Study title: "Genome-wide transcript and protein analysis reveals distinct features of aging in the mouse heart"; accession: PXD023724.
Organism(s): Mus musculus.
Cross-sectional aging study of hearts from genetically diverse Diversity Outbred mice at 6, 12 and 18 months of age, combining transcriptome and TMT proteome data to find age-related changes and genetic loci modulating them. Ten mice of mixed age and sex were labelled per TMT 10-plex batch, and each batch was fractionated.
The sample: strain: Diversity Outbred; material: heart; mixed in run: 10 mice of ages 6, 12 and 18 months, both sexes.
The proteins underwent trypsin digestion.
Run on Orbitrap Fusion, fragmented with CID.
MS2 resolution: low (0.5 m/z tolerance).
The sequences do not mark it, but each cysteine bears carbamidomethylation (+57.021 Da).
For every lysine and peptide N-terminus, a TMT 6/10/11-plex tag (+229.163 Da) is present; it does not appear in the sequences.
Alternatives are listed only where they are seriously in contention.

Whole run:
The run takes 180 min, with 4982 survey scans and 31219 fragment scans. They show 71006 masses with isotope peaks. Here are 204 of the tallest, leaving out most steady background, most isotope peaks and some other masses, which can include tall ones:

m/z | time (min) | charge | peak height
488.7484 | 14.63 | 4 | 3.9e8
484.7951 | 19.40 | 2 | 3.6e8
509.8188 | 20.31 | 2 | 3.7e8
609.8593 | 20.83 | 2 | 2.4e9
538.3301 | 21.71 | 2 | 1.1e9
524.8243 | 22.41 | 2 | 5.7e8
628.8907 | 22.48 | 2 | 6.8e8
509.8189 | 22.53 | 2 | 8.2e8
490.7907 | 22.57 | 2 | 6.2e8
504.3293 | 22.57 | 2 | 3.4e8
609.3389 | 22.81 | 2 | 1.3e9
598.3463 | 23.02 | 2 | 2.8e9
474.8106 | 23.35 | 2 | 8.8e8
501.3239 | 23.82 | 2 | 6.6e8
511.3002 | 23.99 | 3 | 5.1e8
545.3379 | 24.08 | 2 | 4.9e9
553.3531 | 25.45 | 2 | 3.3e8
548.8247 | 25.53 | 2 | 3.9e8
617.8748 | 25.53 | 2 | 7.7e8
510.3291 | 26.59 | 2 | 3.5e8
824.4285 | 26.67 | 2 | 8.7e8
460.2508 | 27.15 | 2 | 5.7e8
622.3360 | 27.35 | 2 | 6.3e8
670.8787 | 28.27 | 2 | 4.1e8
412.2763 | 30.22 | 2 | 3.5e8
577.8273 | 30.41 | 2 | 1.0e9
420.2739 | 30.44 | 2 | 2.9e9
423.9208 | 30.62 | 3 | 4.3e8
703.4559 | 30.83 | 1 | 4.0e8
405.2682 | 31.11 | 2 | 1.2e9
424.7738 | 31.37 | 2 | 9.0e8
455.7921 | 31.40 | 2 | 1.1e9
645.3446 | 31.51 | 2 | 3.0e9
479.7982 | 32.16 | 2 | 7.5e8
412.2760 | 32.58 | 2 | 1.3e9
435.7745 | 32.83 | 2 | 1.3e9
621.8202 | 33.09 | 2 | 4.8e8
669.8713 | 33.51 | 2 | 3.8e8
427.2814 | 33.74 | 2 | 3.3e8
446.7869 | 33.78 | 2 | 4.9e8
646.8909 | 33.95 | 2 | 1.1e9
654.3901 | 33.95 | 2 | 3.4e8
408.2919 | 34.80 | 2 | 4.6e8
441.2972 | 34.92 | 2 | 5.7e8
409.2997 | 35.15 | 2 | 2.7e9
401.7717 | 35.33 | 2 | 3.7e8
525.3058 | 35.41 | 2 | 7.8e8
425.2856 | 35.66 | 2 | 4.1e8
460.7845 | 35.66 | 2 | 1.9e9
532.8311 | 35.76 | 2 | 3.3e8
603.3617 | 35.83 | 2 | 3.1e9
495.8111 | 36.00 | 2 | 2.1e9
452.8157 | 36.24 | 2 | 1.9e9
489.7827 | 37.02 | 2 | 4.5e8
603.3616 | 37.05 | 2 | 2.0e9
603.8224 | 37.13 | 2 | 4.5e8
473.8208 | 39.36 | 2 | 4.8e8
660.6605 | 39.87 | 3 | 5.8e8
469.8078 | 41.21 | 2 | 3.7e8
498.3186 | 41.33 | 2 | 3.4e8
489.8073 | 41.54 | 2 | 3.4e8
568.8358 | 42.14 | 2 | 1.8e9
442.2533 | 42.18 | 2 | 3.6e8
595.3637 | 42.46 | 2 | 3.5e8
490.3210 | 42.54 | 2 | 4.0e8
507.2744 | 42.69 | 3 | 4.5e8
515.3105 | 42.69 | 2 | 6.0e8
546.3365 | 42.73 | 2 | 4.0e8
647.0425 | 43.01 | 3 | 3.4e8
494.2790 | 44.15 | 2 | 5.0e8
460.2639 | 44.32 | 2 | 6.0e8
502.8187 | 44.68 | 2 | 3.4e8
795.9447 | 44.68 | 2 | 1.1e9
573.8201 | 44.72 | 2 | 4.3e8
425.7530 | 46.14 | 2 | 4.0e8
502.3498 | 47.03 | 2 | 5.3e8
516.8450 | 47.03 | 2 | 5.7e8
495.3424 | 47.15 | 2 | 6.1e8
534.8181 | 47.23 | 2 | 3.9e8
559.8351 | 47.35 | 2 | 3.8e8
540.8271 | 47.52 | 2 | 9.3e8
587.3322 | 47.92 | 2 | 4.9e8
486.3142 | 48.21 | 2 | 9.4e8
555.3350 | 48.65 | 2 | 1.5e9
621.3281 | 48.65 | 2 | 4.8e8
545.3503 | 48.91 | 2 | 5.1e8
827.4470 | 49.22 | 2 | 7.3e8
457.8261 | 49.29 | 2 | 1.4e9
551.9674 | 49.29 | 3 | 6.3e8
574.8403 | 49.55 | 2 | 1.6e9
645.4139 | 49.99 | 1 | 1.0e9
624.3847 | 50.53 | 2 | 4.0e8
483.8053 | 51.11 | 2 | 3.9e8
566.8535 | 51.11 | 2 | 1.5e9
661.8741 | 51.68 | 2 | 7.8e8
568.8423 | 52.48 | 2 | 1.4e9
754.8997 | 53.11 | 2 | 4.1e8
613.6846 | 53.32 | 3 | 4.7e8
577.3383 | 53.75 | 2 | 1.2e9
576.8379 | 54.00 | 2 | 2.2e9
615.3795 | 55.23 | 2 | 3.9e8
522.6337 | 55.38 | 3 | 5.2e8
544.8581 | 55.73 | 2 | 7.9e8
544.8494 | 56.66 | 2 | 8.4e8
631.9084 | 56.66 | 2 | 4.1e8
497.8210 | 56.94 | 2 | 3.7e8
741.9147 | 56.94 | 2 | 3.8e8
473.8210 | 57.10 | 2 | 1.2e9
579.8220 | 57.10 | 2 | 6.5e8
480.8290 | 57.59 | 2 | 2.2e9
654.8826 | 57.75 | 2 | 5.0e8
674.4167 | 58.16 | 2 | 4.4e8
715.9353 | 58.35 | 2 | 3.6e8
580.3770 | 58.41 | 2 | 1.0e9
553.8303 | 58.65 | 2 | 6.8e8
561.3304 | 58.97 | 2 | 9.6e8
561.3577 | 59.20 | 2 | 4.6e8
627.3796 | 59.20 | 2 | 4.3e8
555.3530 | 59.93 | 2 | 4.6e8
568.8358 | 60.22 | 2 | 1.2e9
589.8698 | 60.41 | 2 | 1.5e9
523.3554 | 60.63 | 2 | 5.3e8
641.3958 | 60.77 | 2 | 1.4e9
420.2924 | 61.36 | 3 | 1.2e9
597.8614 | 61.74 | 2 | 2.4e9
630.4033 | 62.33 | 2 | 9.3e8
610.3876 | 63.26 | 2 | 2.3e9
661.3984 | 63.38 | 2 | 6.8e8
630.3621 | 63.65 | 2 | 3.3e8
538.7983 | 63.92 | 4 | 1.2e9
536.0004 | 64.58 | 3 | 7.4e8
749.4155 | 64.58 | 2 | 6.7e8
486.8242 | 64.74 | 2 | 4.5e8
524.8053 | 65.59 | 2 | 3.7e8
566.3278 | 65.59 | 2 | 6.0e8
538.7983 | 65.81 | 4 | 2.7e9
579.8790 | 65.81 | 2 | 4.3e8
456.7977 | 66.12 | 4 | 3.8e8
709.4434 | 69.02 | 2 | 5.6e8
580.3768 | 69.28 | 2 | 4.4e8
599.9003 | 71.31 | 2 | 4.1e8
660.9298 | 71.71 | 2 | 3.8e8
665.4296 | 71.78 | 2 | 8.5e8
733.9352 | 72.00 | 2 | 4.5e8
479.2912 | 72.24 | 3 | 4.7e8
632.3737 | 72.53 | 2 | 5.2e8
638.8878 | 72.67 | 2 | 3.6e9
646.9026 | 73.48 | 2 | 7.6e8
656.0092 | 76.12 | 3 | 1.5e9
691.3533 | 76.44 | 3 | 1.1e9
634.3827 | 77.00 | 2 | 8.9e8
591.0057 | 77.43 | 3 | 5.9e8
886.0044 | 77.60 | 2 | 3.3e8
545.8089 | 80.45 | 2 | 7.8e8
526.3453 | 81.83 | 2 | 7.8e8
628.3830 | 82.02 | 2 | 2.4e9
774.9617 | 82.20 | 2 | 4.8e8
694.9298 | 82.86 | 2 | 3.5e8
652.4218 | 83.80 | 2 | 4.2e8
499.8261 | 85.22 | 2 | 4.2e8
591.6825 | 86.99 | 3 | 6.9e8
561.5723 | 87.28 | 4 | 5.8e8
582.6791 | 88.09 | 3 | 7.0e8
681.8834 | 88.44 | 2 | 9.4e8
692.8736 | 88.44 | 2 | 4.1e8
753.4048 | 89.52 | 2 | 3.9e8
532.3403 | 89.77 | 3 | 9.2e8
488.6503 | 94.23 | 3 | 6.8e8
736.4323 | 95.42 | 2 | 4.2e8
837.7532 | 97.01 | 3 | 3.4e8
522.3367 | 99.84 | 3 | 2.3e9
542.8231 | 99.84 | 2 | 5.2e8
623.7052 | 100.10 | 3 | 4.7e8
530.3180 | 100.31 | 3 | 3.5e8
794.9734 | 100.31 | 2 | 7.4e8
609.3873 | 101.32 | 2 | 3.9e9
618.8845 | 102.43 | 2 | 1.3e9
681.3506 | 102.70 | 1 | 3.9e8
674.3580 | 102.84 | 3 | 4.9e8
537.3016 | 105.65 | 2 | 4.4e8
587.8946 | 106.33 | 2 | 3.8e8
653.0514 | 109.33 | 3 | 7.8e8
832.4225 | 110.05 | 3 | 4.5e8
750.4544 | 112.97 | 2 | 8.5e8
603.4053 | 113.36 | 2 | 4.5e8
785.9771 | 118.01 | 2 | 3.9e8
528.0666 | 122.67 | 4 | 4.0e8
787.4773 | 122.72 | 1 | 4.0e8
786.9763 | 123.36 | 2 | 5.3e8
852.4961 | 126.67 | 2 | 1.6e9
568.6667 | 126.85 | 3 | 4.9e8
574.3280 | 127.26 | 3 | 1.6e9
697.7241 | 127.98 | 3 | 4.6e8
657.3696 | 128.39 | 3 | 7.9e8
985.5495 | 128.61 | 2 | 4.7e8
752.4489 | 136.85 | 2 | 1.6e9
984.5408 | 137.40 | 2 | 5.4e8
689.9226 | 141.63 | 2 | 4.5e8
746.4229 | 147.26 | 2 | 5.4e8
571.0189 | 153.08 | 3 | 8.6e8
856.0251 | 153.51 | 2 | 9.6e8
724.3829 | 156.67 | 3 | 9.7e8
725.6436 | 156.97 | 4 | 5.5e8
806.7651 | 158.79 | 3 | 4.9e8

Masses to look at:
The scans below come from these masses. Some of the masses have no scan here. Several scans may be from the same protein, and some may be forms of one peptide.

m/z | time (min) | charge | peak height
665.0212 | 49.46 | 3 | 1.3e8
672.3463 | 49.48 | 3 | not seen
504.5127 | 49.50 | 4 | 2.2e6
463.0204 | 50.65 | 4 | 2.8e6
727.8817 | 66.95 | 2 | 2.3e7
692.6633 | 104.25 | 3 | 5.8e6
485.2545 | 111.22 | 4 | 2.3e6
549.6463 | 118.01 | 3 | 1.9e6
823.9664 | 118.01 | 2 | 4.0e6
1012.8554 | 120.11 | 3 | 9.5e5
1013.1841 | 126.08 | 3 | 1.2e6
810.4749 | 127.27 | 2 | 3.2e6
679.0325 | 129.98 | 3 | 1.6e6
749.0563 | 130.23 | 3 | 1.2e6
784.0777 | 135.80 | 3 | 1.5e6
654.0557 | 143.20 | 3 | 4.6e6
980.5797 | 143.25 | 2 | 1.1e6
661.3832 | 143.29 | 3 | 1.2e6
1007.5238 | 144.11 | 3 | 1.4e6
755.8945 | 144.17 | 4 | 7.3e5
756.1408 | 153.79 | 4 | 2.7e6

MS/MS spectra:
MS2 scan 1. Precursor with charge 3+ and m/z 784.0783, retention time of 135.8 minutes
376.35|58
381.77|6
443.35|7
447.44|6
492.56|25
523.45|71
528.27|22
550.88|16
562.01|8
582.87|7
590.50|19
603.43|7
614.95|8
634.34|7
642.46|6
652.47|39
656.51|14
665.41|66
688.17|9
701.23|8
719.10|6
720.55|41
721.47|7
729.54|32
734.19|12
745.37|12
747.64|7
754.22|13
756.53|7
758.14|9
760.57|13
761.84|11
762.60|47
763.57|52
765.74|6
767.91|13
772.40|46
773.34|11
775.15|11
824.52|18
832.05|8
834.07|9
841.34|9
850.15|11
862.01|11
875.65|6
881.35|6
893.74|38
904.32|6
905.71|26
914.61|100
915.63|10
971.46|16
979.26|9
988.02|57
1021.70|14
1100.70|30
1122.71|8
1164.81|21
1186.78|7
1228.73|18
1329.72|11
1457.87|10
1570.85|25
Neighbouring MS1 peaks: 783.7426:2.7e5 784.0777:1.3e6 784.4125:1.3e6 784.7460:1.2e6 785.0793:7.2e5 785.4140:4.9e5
Likeliest peptide: NVFSM[Oxidation]FEQTQIQEFK (very strong, 99%)
Peaks accounted for:
- 376.35: y1
- 443.35: b2
- 447.44: y5^2
- 523.45: y2
- 550.88: b7^2
- 562.01: y7^2
- 590.50: b3
- 614.95: b8^2
- 652.47: y3
- 656.51: b9-18^2
- 665.41: b9^2
- 720.55: b10-18^2
- 729.54: b10^2
- 824.52: b5
- 850.15: b12^2
- 875.65: y5-18
- 881.35: y12^2
- 893.74: y5
- 905.71: b13-18^2
- 914.61: b13^2
- 971.46: b6
- 979.26: b14-18^2
- 988.02: b14^2
- 1021.70: y6
- 1100.70: b7
- 1122.71: y7
- 1228.73: b8
- 1329.72: b9
- 1457.87: b10
- 1570.85: b11

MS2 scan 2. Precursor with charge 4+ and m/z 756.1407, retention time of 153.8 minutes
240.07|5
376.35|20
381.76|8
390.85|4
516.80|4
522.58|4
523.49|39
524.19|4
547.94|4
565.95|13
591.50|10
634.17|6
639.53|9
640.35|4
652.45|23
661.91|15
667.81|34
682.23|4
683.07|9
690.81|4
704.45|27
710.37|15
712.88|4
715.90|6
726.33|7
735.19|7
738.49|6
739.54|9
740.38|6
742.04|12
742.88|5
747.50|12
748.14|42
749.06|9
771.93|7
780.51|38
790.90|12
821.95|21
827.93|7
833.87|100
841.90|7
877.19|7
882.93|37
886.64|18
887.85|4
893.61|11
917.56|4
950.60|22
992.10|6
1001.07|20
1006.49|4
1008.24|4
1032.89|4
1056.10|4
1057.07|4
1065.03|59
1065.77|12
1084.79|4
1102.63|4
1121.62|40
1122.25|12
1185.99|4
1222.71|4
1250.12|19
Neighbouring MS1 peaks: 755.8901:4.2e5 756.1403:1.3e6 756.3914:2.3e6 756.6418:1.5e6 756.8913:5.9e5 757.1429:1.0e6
Against scan 1, this peptide measures about 671.32 Da heavier. The peaks in common include that scan's y1, y2, y3 and y5. Moved by the same mass, divided by the ion's charge: that scan's b7^2 to 886.64 (b14^2 here), b8^2 to 950.60 (b15^2 here), b9^2 to 1001.07 (b16^2 here), b10^2 to 1065.03 (b17^2 here), b13^2 to 1250.12 (b20^2 here).
Likeliest peptide: RIEGGSSN[Deamidated]VFSMFEQTQIQEFK (moderate, 65%)
Peaks accounted for:
- 376.35: y1
- 390.85: y4^2
- 523.49: y2
- 565.95: b9^2
- 639.53: b10^2
- 652.45: y3
- 683.07: b11^2
- 739.54: b12-18^2
- 748.14: b12^2
- 780.51: y4
- 821.95: b13^2
- 886.64: b14^2
- 893.61: y5
- 950.60: b15^2
- 992.10: b16-18^2
- 1001.07: b16^2
- 1056.10: b17-18^2
- 1065.03: b17^2
- 1102.63: a9
- 1121.62: b18^2
- 1250.12: b20^2

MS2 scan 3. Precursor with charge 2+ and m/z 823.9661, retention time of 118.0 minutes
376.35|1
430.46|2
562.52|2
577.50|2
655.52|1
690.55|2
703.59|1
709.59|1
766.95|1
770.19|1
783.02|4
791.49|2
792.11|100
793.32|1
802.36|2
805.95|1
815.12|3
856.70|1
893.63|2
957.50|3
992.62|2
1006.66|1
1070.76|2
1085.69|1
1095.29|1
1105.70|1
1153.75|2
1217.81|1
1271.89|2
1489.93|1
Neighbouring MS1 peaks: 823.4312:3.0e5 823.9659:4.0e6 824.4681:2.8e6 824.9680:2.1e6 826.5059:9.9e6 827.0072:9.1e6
Likeliest peptide: TVFLTM[Oxidation]FGEK (strong, 90%)
Peaks accounted for:
- 430.46: b2
- 562.52: y3
- 577.50: b3
- 690.55: b4
- 709.59: y4
- 791.49: b5
- 815.12: prec-18^2
- 957.50: y6

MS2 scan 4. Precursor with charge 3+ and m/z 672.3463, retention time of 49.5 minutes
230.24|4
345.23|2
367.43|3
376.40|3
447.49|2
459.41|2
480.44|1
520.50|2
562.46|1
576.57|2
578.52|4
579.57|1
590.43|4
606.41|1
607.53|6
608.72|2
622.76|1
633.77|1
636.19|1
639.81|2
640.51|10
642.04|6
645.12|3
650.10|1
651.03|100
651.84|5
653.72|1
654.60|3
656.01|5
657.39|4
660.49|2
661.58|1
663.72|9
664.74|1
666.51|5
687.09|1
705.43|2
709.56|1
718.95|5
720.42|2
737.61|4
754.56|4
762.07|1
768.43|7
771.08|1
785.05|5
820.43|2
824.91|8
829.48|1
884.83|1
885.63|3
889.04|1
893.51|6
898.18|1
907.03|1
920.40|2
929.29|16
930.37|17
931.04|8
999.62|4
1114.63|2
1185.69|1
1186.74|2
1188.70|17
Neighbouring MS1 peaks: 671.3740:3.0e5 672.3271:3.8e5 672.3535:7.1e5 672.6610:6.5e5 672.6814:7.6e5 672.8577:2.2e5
Likeliest peptide: HLVGVCYTEEEAK, carrying a sodium ion in place of a proton (+21.982 Da) at an undetermined site (strong, 90%)
Peaks accounted for:
- 367.43: b1
- 376.40: y1
- 447.49: y2
- 640.51: y8^2
- 656.01: b9^2
- 666.51: prec-18^3
- 718.95: y10^2
- 720.42: b10^2
- 768.43: y11^2
- 785.05: b11^2
- 824.91: y12^2

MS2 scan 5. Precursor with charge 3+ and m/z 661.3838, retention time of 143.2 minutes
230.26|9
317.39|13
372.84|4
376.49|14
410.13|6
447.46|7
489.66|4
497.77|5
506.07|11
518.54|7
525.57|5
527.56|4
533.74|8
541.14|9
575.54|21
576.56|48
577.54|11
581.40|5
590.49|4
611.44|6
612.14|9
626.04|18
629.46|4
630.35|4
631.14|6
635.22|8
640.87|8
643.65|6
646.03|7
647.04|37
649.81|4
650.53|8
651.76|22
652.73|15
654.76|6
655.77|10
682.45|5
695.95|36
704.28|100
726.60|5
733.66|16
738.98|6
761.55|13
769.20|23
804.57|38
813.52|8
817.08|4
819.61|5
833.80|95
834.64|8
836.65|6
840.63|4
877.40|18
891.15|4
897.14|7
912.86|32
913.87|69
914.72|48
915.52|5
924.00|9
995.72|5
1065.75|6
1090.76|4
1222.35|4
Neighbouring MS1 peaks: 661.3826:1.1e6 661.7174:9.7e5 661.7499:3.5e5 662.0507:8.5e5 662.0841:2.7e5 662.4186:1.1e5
Likeliest peptide: SPFTVGVAAPLDLSK, carrying a sodium ion in place of a proton (+21.982 Da) at an undetermined site (strong, 90%)
Peaks accounted for:
- 317.39: b1
- 376.49: y1
- 576.56: y3
- 577.54: y3+i
- 611.44: y10^2
- 655.77: prec-18^3
- 704.28: b12^2
- 733.66: a5
- 761.55: b5
- 833.80: y14^2
- 1065.75: y8

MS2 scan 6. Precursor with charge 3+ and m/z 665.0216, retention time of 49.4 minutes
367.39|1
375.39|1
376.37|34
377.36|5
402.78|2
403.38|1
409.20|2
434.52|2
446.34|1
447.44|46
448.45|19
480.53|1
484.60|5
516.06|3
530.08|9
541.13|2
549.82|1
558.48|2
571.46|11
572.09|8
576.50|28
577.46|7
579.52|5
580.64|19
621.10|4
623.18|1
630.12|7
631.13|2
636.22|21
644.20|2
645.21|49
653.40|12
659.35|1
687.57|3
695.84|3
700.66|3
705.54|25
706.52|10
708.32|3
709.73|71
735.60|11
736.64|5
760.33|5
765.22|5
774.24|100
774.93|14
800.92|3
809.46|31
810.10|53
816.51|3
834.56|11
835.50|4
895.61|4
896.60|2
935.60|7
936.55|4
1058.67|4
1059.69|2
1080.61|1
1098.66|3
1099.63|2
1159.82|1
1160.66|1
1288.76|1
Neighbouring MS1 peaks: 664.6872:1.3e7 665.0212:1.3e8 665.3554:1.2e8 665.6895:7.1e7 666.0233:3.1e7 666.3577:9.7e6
Compared with scan 4, this peptide measures about 21.97 Da lighter. Shared peaks include that scan's b1, y1 and y2. Moved by the same mass, divided by the ion's charge: scan 4's b9^2 to 645.21, b10^2 to 709.73, b11^2 to 774.24.
Likeliest peptide: HLVGVCYTEEEAK (very strong, 99%)
Peaks accounted for:
- 367.39: b1
- 376.37: y1
- 377.36: y1+i
- 447.44: y2
- 530.08: b7^2
- 558.48: y3-18
- 571.46: b8-18^2
- 576.50: y3
- 577.46: y3+i
- 579.52: b3
- 580.64: b8^2
- 630.12: y8^2
- 636.22: b9-18^2
- 645.21: b9^2
- 687.57: y4-18
- 700.66: b10-18^2
- 705.54: y4
- 706.52: y4+i
- 709.73: b10^2
- 735.60: b5
- 736.64: b5+i
- 774.24: b11^2
- 809.46: b12^2
- 816.51: y5-18
- 834.56: y5
- 835.50: y5+i
- 895.61: b6
- 896.60: b6+i
- 935.60: y6
- 936.55: y6+i
- 1058.67: b7
- 1059.69: b7+i
- 1098.66: y7
- 1099.63: y7+i
- 1159.82: b8
- 1288.76: b9

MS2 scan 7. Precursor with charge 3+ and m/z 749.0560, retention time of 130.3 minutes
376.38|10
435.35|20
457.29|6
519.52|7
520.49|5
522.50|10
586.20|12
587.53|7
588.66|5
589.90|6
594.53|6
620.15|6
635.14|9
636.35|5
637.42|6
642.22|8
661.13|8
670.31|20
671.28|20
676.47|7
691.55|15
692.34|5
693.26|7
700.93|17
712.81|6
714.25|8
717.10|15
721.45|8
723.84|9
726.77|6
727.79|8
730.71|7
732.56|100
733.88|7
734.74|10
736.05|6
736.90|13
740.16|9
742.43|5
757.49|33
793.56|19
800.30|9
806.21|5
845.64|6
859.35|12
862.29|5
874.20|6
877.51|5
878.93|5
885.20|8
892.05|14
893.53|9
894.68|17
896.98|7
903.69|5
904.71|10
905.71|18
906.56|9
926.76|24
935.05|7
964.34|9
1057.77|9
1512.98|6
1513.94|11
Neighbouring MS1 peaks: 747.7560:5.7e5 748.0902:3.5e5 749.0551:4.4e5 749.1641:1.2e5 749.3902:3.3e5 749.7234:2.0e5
Likeliest peptide: YMIGVTYGGDNIPLSPYR (very strong, 99%)
Peaks accounted for:
- 435.35: y3
- 522.50: y4
- 586.20: y11-18^2 or b9^2
- 635.14: b10-18^2
- 637.42: b3
- 700.93: b11^2
- 732.56: y6
- 757.49: b12^2
- 793.56: b5
- 806.21: b13^2
- 845.64: y7
- 894.68: b6
- 1057.77: b7
- 1513.94: b12

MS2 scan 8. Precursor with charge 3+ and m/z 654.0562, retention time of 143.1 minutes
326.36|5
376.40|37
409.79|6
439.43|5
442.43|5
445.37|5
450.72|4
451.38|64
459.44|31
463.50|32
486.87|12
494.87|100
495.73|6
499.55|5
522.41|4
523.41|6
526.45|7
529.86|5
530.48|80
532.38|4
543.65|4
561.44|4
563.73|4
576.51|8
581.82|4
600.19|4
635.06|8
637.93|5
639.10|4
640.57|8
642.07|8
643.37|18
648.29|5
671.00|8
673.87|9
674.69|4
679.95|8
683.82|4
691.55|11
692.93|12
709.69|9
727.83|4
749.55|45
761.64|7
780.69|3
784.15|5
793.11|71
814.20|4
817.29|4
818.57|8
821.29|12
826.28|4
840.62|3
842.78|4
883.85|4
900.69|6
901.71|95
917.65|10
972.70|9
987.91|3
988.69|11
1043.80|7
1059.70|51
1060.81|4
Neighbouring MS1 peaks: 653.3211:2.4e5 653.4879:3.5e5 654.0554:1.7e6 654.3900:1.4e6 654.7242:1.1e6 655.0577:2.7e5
Compared with scan 5, the neutral mass is about 21.98 Da lighter. Shared peaks include scan 5's b5, y1 and y3. Shifted by that mass, divided by the ion's charge: scan 5's b12^2 to 692.93, y8 to 1043.80.
Likeliest peptide: SPFTVGVAAPLDLSK (very strong, 99%)
Peaks accounted for:
- 376.40: y1
- 445.37: y2-18
- 451.38: y6^2
- 459.44: b7^2
- 463.50: y2
- 486.87: y7^2
- 494.87: b8^2
- 522.41: y8^2
- 530.48: b9^2
- 561.44: b3
- 576.51: y3
- 691.55: y4
- 692.93: b12^2
- 749.55: b13^2
- 761.64: b5
- 793.11: b14^2
- 818.57: b6
- 901.71: y6
- 917.65: b7
- 972.70: y7
- 988.69: b8
- 1043.80: y8
- 1059.70: b9
- 1060.81: b9+i

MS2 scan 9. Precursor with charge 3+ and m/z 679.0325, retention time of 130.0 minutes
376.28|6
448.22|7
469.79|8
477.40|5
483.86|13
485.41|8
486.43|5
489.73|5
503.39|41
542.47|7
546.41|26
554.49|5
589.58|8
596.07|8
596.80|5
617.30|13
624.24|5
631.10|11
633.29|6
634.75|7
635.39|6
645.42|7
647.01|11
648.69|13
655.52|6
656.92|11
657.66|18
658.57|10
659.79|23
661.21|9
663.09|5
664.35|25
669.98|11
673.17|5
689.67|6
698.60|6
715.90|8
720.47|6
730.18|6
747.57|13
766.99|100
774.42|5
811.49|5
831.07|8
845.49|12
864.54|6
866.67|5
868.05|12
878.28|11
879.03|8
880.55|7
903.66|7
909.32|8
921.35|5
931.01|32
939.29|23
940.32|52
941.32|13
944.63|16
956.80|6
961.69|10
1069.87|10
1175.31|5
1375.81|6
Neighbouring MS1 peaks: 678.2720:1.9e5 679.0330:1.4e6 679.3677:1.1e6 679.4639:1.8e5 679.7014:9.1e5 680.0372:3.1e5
Likeliest peptide: ALQICELPGLADQVTR plus a sodium ion in place of a proton (+21.982 Da), site not determined (strong, 90%)
Peaks accounted for:
- 483.86: b6^2
- 485.41: y4-18
- 503.39: y4
- 542.47: b3
- 617.30: b9^2
- 655.52: b4
- 673.17: prec-18^3
- 747.57: y13^2
- 766.99: b12^2
- 811.49: y14^2
- 831.07: b13^2
- 868.05: y15^2
- 880.55: b14^2
- 931.01: b15^2

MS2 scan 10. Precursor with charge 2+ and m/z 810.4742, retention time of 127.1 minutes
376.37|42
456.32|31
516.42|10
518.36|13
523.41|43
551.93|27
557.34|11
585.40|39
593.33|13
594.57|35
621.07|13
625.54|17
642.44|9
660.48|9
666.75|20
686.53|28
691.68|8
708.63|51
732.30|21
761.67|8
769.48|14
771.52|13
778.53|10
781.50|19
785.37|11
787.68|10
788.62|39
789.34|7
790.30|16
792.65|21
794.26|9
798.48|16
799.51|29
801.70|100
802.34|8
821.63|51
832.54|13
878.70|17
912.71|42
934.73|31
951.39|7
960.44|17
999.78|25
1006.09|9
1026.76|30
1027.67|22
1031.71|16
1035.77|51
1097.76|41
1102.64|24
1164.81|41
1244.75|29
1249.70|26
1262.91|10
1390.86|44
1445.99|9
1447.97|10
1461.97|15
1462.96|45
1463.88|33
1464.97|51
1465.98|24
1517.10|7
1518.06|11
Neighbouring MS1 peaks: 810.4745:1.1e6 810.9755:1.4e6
Likeliest peptide: PEETILNAFK (very strong, 99%)
Peaks accounted for:
- 376.37: y1
- 456.32: b2
- 518.36: y7^2
- 523.41: y2
- 557.34: a3
- 585.40: b3
- 594.57: y3
- 686.53: b4
- 708.63: y4
- 771.52: a5
- 781.50: b5-18
- 799.51: b5
- 801.70: prec-18^2
- 821.63: y5
- 912.71: b6
- 934.73: y6
- 1026.76: b7
- 1027.67: b7+i
- 1035.77: y7
- 1097.76: b8
- 1164.81: y8
- 1244.75: b9

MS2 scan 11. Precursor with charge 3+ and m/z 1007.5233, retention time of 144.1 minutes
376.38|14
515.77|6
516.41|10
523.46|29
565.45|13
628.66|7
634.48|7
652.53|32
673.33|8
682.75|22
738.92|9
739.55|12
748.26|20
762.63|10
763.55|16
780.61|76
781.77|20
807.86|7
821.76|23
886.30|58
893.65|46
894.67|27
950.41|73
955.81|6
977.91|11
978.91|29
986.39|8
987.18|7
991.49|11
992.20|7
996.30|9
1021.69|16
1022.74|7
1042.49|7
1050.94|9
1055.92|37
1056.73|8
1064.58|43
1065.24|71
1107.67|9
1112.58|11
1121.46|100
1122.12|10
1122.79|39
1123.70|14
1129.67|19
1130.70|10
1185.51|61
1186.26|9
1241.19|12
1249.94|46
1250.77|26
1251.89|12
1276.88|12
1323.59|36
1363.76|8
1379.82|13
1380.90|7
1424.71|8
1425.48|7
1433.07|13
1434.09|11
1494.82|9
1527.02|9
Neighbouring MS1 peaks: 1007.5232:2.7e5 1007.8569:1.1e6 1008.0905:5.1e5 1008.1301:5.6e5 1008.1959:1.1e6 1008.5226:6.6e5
Relative to scan 1, this peptide measures about 670.33 Da heavier. Recurring here: scan 1's y1, y2, y3, y5, y6 and y7. Shifted by that mass, divided by the ion's charge: scan 1's b5 to 1494.82 (b12 here), b7^2 to 886.30 (b14^2 here), b8^2 to 950.41 (b15^2 here), b10^2 to 1064.58 (b17^2 here), b12^2 to 1185.51 (b19^2 here).
Likeliest peptide: RIEGGSSNVFSMFEQTQIQEFK (very strong, 99%)
Peaks accounted for:
- 376.38: y1
- 515.77: b8^2
- 523.46: y2
- 565.45: b9^2
- 628.66: b3
- 634.48: y3-18
- 652.53: y3
- 673.33: b11-18^2
- 682.75: b11^2
- 748.26: b12^2
- 762.63: y4-18
- 763.55: y4-17
- 780.61: y4
- 781.77: y4+i
- 821.76: b13^2
- 886.30: b14^2
- 893.65: y5
- 894.67: y5+i
- 950.41: b15^2
- 996.30: y14^2
- 1021.69: y6
- 1022.74: y6+i
- 1064.58: b17^2
- 1121.46: b18^2
- 1122.79: y7
- 1123.70: y7+i
- 1129.67: b9
- 1130.70: b9+i
- 1185.51: b19^2
- 1249.94: b20^2
- 1250.77: y8
- 1251.89: y8+i
- 1276.88: b10
- 1323.59: b21^2
- 1363.76: b11
- 1379.82: y9
- 1380.90: y9+i
- 1494.82: b12
- 1527.02: y10

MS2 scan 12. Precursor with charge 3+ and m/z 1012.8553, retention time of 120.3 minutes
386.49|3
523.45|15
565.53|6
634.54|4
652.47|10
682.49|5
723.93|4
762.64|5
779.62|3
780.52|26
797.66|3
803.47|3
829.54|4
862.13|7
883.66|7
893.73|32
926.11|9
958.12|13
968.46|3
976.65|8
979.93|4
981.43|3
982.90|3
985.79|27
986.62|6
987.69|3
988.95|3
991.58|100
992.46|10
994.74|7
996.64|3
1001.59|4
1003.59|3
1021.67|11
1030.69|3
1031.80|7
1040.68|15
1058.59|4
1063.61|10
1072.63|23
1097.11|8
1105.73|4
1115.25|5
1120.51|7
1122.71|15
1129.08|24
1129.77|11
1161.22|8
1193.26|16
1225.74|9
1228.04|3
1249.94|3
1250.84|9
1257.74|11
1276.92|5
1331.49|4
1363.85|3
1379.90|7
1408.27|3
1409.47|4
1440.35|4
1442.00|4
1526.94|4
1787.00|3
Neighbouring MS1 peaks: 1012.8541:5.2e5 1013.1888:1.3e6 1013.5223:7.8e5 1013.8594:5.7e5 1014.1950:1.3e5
Against scan 11, this peptide measures about 16.00 Da heavier. The peaks in common include scan 11's y3, y4, y5, y6, y7, y8, y9 and y10. Moved by the same mass, divided by the ion's charge: scan 11's b15^2 to 958.12, b17^2 to 1072.63, b18^2 to 1129.08, b19^2 to 1193.26, b20^2 to 1257.74.
Likeliest peptide: RIEGGSSNVFSM[Oxidation]FEQTQIQEFK (very strong, 99%)
Peaks accounted for:
- 386.49: b1
- 523.45: y2
- 565.53: b9^2
- 634.54: y3-18
- 652.47: y3
- 682.49: b11^2
- 780.52: y4
- 893.73: y5
- 958.12: b15^2
- 1021.67: y6
- 1030.69: b8
- 1063.61: b17-18^2
- 1072.63: b17^2
- 1105.73: y7-17
- 1122.71: y7
- 1129.08: b18^2
- 1129.77: b9
- 1193.26: b19^2
- 1250.84: y8
- 1257.74: b20^2
- 1276.92: b10
- 1331.49: b21^2
- 1363.85: b11
- 1379.90: y9
- 1526.94: y10
- 1787.00: b14

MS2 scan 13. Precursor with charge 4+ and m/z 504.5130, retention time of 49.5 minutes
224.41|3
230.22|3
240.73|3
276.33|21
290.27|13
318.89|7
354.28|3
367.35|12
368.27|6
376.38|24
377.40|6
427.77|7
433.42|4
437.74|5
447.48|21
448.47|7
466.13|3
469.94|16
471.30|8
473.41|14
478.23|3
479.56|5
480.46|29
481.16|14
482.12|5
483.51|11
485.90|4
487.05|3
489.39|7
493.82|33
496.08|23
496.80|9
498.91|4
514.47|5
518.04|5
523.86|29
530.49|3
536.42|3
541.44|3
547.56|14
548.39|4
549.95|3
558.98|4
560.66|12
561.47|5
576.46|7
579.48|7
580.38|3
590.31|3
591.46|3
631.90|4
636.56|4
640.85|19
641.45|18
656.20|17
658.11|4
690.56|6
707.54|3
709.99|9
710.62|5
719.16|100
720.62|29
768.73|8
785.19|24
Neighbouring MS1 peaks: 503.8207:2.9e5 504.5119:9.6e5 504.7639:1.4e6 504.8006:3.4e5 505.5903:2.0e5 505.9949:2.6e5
The same neutral mass as scan 4, in a different charge state and at about the same time. The peaks in common include that scan's b9^2, b10^2, b11^2, y1, y2, y8^2, y10^2 and y11^2.
Likeliest peptide: HLVGVCYTEEEAK with a sodium ion in place of a proton (+21.982 Da); the site is not settled (strong, 90%)
Peaks accounted for:
- 290.27: b3^2
- 367.35: b1
- 376.38: y1
- 377.40: y1+i
- 447.48: y2
- 480.46: b2
- 576.46: y3
- 579.48: b3
- 636.56: b4
- 640.85: y8^2
- 656.20: b9^2
- 690.56: y9^2
- 719.16: y10^2
- 720.62: b10^2
- 768.73: y11^2
- 785.19: b11^2

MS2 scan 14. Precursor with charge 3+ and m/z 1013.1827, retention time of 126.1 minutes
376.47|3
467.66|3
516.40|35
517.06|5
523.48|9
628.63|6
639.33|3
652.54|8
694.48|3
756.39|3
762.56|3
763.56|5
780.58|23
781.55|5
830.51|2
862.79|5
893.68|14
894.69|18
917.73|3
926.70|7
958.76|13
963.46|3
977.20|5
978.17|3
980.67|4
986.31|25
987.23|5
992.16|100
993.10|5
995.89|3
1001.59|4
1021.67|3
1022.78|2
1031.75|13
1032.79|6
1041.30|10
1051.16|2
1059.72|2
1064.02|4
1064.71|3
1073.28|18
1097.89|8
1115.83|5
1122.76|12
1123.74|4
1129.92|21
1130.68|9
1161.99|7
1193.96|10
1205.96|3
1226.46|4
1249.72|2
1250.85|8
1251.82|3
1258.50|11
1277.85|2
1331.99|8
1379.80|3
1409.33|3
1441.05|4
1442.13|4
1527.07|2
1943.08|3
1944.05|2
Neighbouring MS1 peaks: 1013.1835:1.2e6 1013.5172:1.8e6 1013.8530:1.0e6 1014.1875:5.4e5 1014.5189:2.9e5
Relative to scan 12, the neutral mass is about 0.98 Da heavier. Shared peaks include scan 12's y3, y4, y5, y6, y7, y8, y9 and y10.
Likeliest peptide: RIEGGSSN[Deamidated]VFSM[Oxidation]FEQTQIQEFK (moderate, 80%)
Peaks accounted for:
- 376.47: y1
- 516.40: b8^2
- 523.48: y2
- 628.63: b3
- 652.54: y3
- 762.56: y4-18
- 763.56: y4-17
- 780.58: y4
- 781.55: y4+i
- 893.68: y5
- 894.69: b14^2
- 958.76: b15^2
- 1021.67: y6
- 1022.78: y6+i
- 1031.75: b8
- 1032.79: b8+i
- 1073.28: b17^2
- 1122.76: y7
- 1123.74: y7+i
- 1129.92: b18^2
- 1193.96: b19^2
- 1205.96: y19^2
- 1250.85: y8
- 1251.82: y8+i
- 1258.50: b20^2
- 1277.85: b10
- 1331.99: b21^2
- 1379.80: y9
- 1527.07: y10

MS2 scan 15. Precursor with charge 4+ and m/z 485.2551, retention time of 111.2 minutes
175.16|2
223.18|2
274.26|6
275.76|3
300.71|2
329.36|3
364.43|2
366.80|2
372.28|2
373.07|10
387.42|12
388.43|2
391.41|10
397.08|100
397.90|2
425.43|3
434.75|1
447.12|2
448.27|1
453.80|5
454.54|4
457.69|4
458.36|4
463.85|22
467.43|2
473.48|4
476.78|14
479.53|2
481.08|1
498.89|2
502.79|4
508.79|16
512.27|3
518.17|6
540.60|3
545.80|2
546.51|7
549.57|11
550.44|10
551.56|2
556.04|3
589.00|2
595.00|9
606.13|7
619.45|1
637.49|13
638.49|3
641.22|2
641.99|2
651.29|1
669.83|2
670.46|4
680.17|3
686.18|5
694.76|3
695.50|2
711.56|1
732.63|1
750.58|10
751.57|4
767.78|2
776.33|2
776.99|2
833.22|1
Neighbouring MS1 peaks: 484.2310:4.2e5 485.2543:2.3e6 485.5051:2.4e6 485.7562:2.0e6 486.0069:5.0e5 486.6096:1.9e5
Likeliest peptide: AANNGALPPDLSYIVR plus a calcium ion in place of two protons (+37.947 Da), site not determined (strong, 90%)
Peaks accounted for:
- 274.26: y2
- 275.76: y4^2
- 387.42: y3
- 388.43: y3+i
- 397.08: b10^3
- 458.36: a3
- 549.57: y9^2
- 550.44: y4
- 551.56: y4+i
- 595.00: b10^2
- 606.13: y10^2
- 637.49: y5
- 638.49: y5+i
- 750.58: y6
- 751.57: y6+i

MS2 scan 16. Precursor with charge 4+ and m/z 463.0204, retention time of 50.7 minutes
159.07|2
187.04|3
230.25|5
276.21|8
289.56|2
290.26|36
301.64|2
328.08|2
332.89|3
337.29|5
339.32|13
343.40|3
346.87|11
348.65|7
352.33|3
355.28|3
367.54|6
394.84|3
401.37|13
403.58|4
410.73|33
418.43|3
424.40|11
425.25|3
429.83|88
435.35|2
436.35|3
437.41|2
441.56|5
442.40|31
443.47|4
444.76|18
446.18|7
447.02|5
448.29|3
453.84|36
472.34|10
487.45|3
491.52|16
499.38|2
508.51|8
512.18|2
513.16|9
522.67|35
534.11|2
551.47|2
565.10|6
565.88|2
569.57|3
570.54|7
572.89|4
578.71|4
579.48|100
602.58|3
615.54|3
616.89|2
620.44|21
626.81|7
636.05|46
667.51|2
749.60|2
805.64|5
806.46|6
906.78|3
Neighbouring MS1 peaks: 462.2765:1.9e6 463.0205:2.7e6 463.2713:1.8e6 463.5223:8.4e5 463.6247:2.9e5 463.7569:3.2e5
Likeliest peptide: LVHIITHGEEKD (very strong, 99%)
Peaks accounted for:
- 290.26: b3^2
- 343.40: b1
- 346.87: b4^2
- 410.73: b9^3
- 424.40: b2-18 or y9^3
- 442.40: b2
- 443.47: b2+i
- 444.76: b6-18^2
- 453.84: b6^2 or b10^3
- 472.34: y6^2
- 491.52: y2
- 522.67: b7^2 or y7^2
- 579.48: b3 or y8^2
- 615.54: b9^2
- 620.44: y3
- 636.05: y9^2
- 749.60: y4
- 805.64: b5
- 806.46: y5
- 906.78: b6

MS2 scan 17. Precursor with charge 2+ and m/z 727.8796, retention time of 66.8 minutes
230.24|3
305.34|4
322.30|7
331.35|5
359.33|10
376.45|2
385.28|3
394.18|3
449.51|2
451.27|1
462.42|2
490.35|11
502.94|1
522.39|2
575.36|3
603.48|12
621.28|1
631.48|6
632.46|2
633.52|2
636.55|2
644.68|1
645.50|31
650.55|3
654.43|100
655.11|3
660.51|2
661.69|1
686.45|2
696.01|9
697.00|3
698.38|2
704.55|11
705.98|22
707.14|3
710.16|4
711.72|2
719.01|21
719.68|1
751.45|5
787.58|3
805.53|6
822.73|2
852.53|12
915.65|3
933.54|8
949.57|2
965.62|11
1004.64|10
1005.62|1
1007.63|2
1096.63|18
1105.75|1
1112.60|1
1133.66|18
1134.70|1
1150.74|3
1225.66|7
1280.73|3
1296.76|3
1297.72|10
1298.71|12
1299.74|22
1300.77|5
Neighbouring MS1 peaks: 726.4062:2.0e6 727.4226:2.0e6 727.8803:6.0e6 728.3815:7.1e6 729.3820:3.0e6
Likeliest peptide: EMLTTQAERF (very strong, 99%)
Peaks accounted for:
- 305.34: y2-17
- 322.30: y2
- 331.35: a1
- 359.33: b1
- 462.42: a2
- 490.35: b2
- 522.39: y4
- 575.36: a3
- 603.48: b3
- 645.50: b9^2
- 650.55: y5
- 686.45: b4-18
- 704.55: b4
- 719.01: prec-18^2
- 751.45: y6
- 787.58: b5-18
- 805.53: b5
- 852.53: y7
- 915.65: b6-18
- 933.54: b6
- 965.62: y8
- 1004.64: b7
- 1005.62: b7+i
- 1096.63: y9
- 1133.66: b8
- 1134.70: b8+i

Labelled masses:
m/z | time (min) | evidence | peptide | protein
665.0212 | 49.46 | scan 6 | HLVGVCYTEEEAK | Cyc1
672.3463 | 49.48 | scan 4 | HLVGVCYTEEEAK plus a sodium ion in place of a proton (+21.982 Da), site not determined | Cyc1
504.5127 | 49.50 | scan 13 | HLVGVCYTEEEAK, carrying a sodium ion in place of a proton (+21.982 Da) at an undetermined site | Cyc1
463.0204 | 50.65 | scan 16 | LVHIITHGEEKD | Myl2
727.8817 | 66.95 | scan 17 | EMLTTQAERF | Myl2
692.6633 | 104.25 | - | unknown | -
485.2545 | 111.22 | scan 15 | AANNGALPPDLSYIVR with a calcium ion in place of two protons (+37.947 Da) (unlocalised) | Cyc1
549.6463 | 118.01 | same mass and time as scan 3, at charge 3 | TVFLTM[Oxidation]FGEK | Myl2 (or a close relative)
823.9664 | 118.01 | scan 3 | TVFLTM[Oxidation]FGEK | Myl2 (or a close relative)
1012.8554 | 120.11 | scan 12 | RIEGGSSNVFSM[Oxidation]FEQTQIQEFK | Myl2
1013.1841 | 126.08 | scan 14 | RIEGGSSN[Deamidated]VFSM[Oxidation]FEQTQIQEFK (uncertain) | Myl2, if the peptide is right
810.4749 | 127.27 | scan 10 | PEETILNAFK | Myl2
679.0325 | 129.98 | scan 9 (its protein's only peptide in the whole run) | ALQICELPGLADQVTR plus a sodium ion in place of a proton (+21.982 Da), site not determined | Mavs (rests on one peptide)
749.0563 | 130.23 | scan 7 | YMIGVTYGGDNIPLSPYR | Flnb
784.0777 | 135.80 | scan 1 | NVFSM[Oxidation]FEQTQIQEFK | Myl2
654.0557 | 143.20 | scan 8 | SPFTVGVAAPLDLSK | Flnb
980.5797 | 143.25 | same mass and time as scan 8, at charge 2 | SPFTVGVAAPLDLSK | Flnb
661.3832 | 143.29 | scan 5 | SPFTVGVAAPLDLSK plus a sodium ion in place of a proton (+21.982 Da), site not determined | Flnb
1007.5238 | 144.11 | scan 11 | RIEGGSSNVFSMFEQTQIQEFK | Myl2
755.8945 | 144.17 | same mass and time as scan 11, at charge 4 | RIEGGSSNVFSMFEQTQIQEFK | Myl2
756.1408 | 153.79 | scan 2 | RIEGGSSN[Deamidated]VFSMFEQTQIQEFK (uncertain) | Myl2, if the peptide is right

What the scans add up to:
- Scans 1, 3, 10, 11, 12, 16 and 17: 6 peptides of Myosin regulatory light chain 2, ventricular/cardiac muscle isoform (Myl2, P51667). These scans cover residues 9-30, 80-89, 95-104, 121-130 and 155-166 of its 166 residues. 1 of the peptides could also come from a close relative. Scans 2 and 14 may belong here too.
- Scans 4, 6, 13 and 15: 2 peptides of Cytochrome c1, heme protein, mitochondrial (Cyc1, Q9D0M3). These scans cover residues 134-146 and 187-202 of its 325 residues.
- Scans 5, 7 and 8: 2 peptides of Filamin-B (Flnb, Q80X90). These scans cover residues 932-946 and 1588-1605 of its 2602 residues.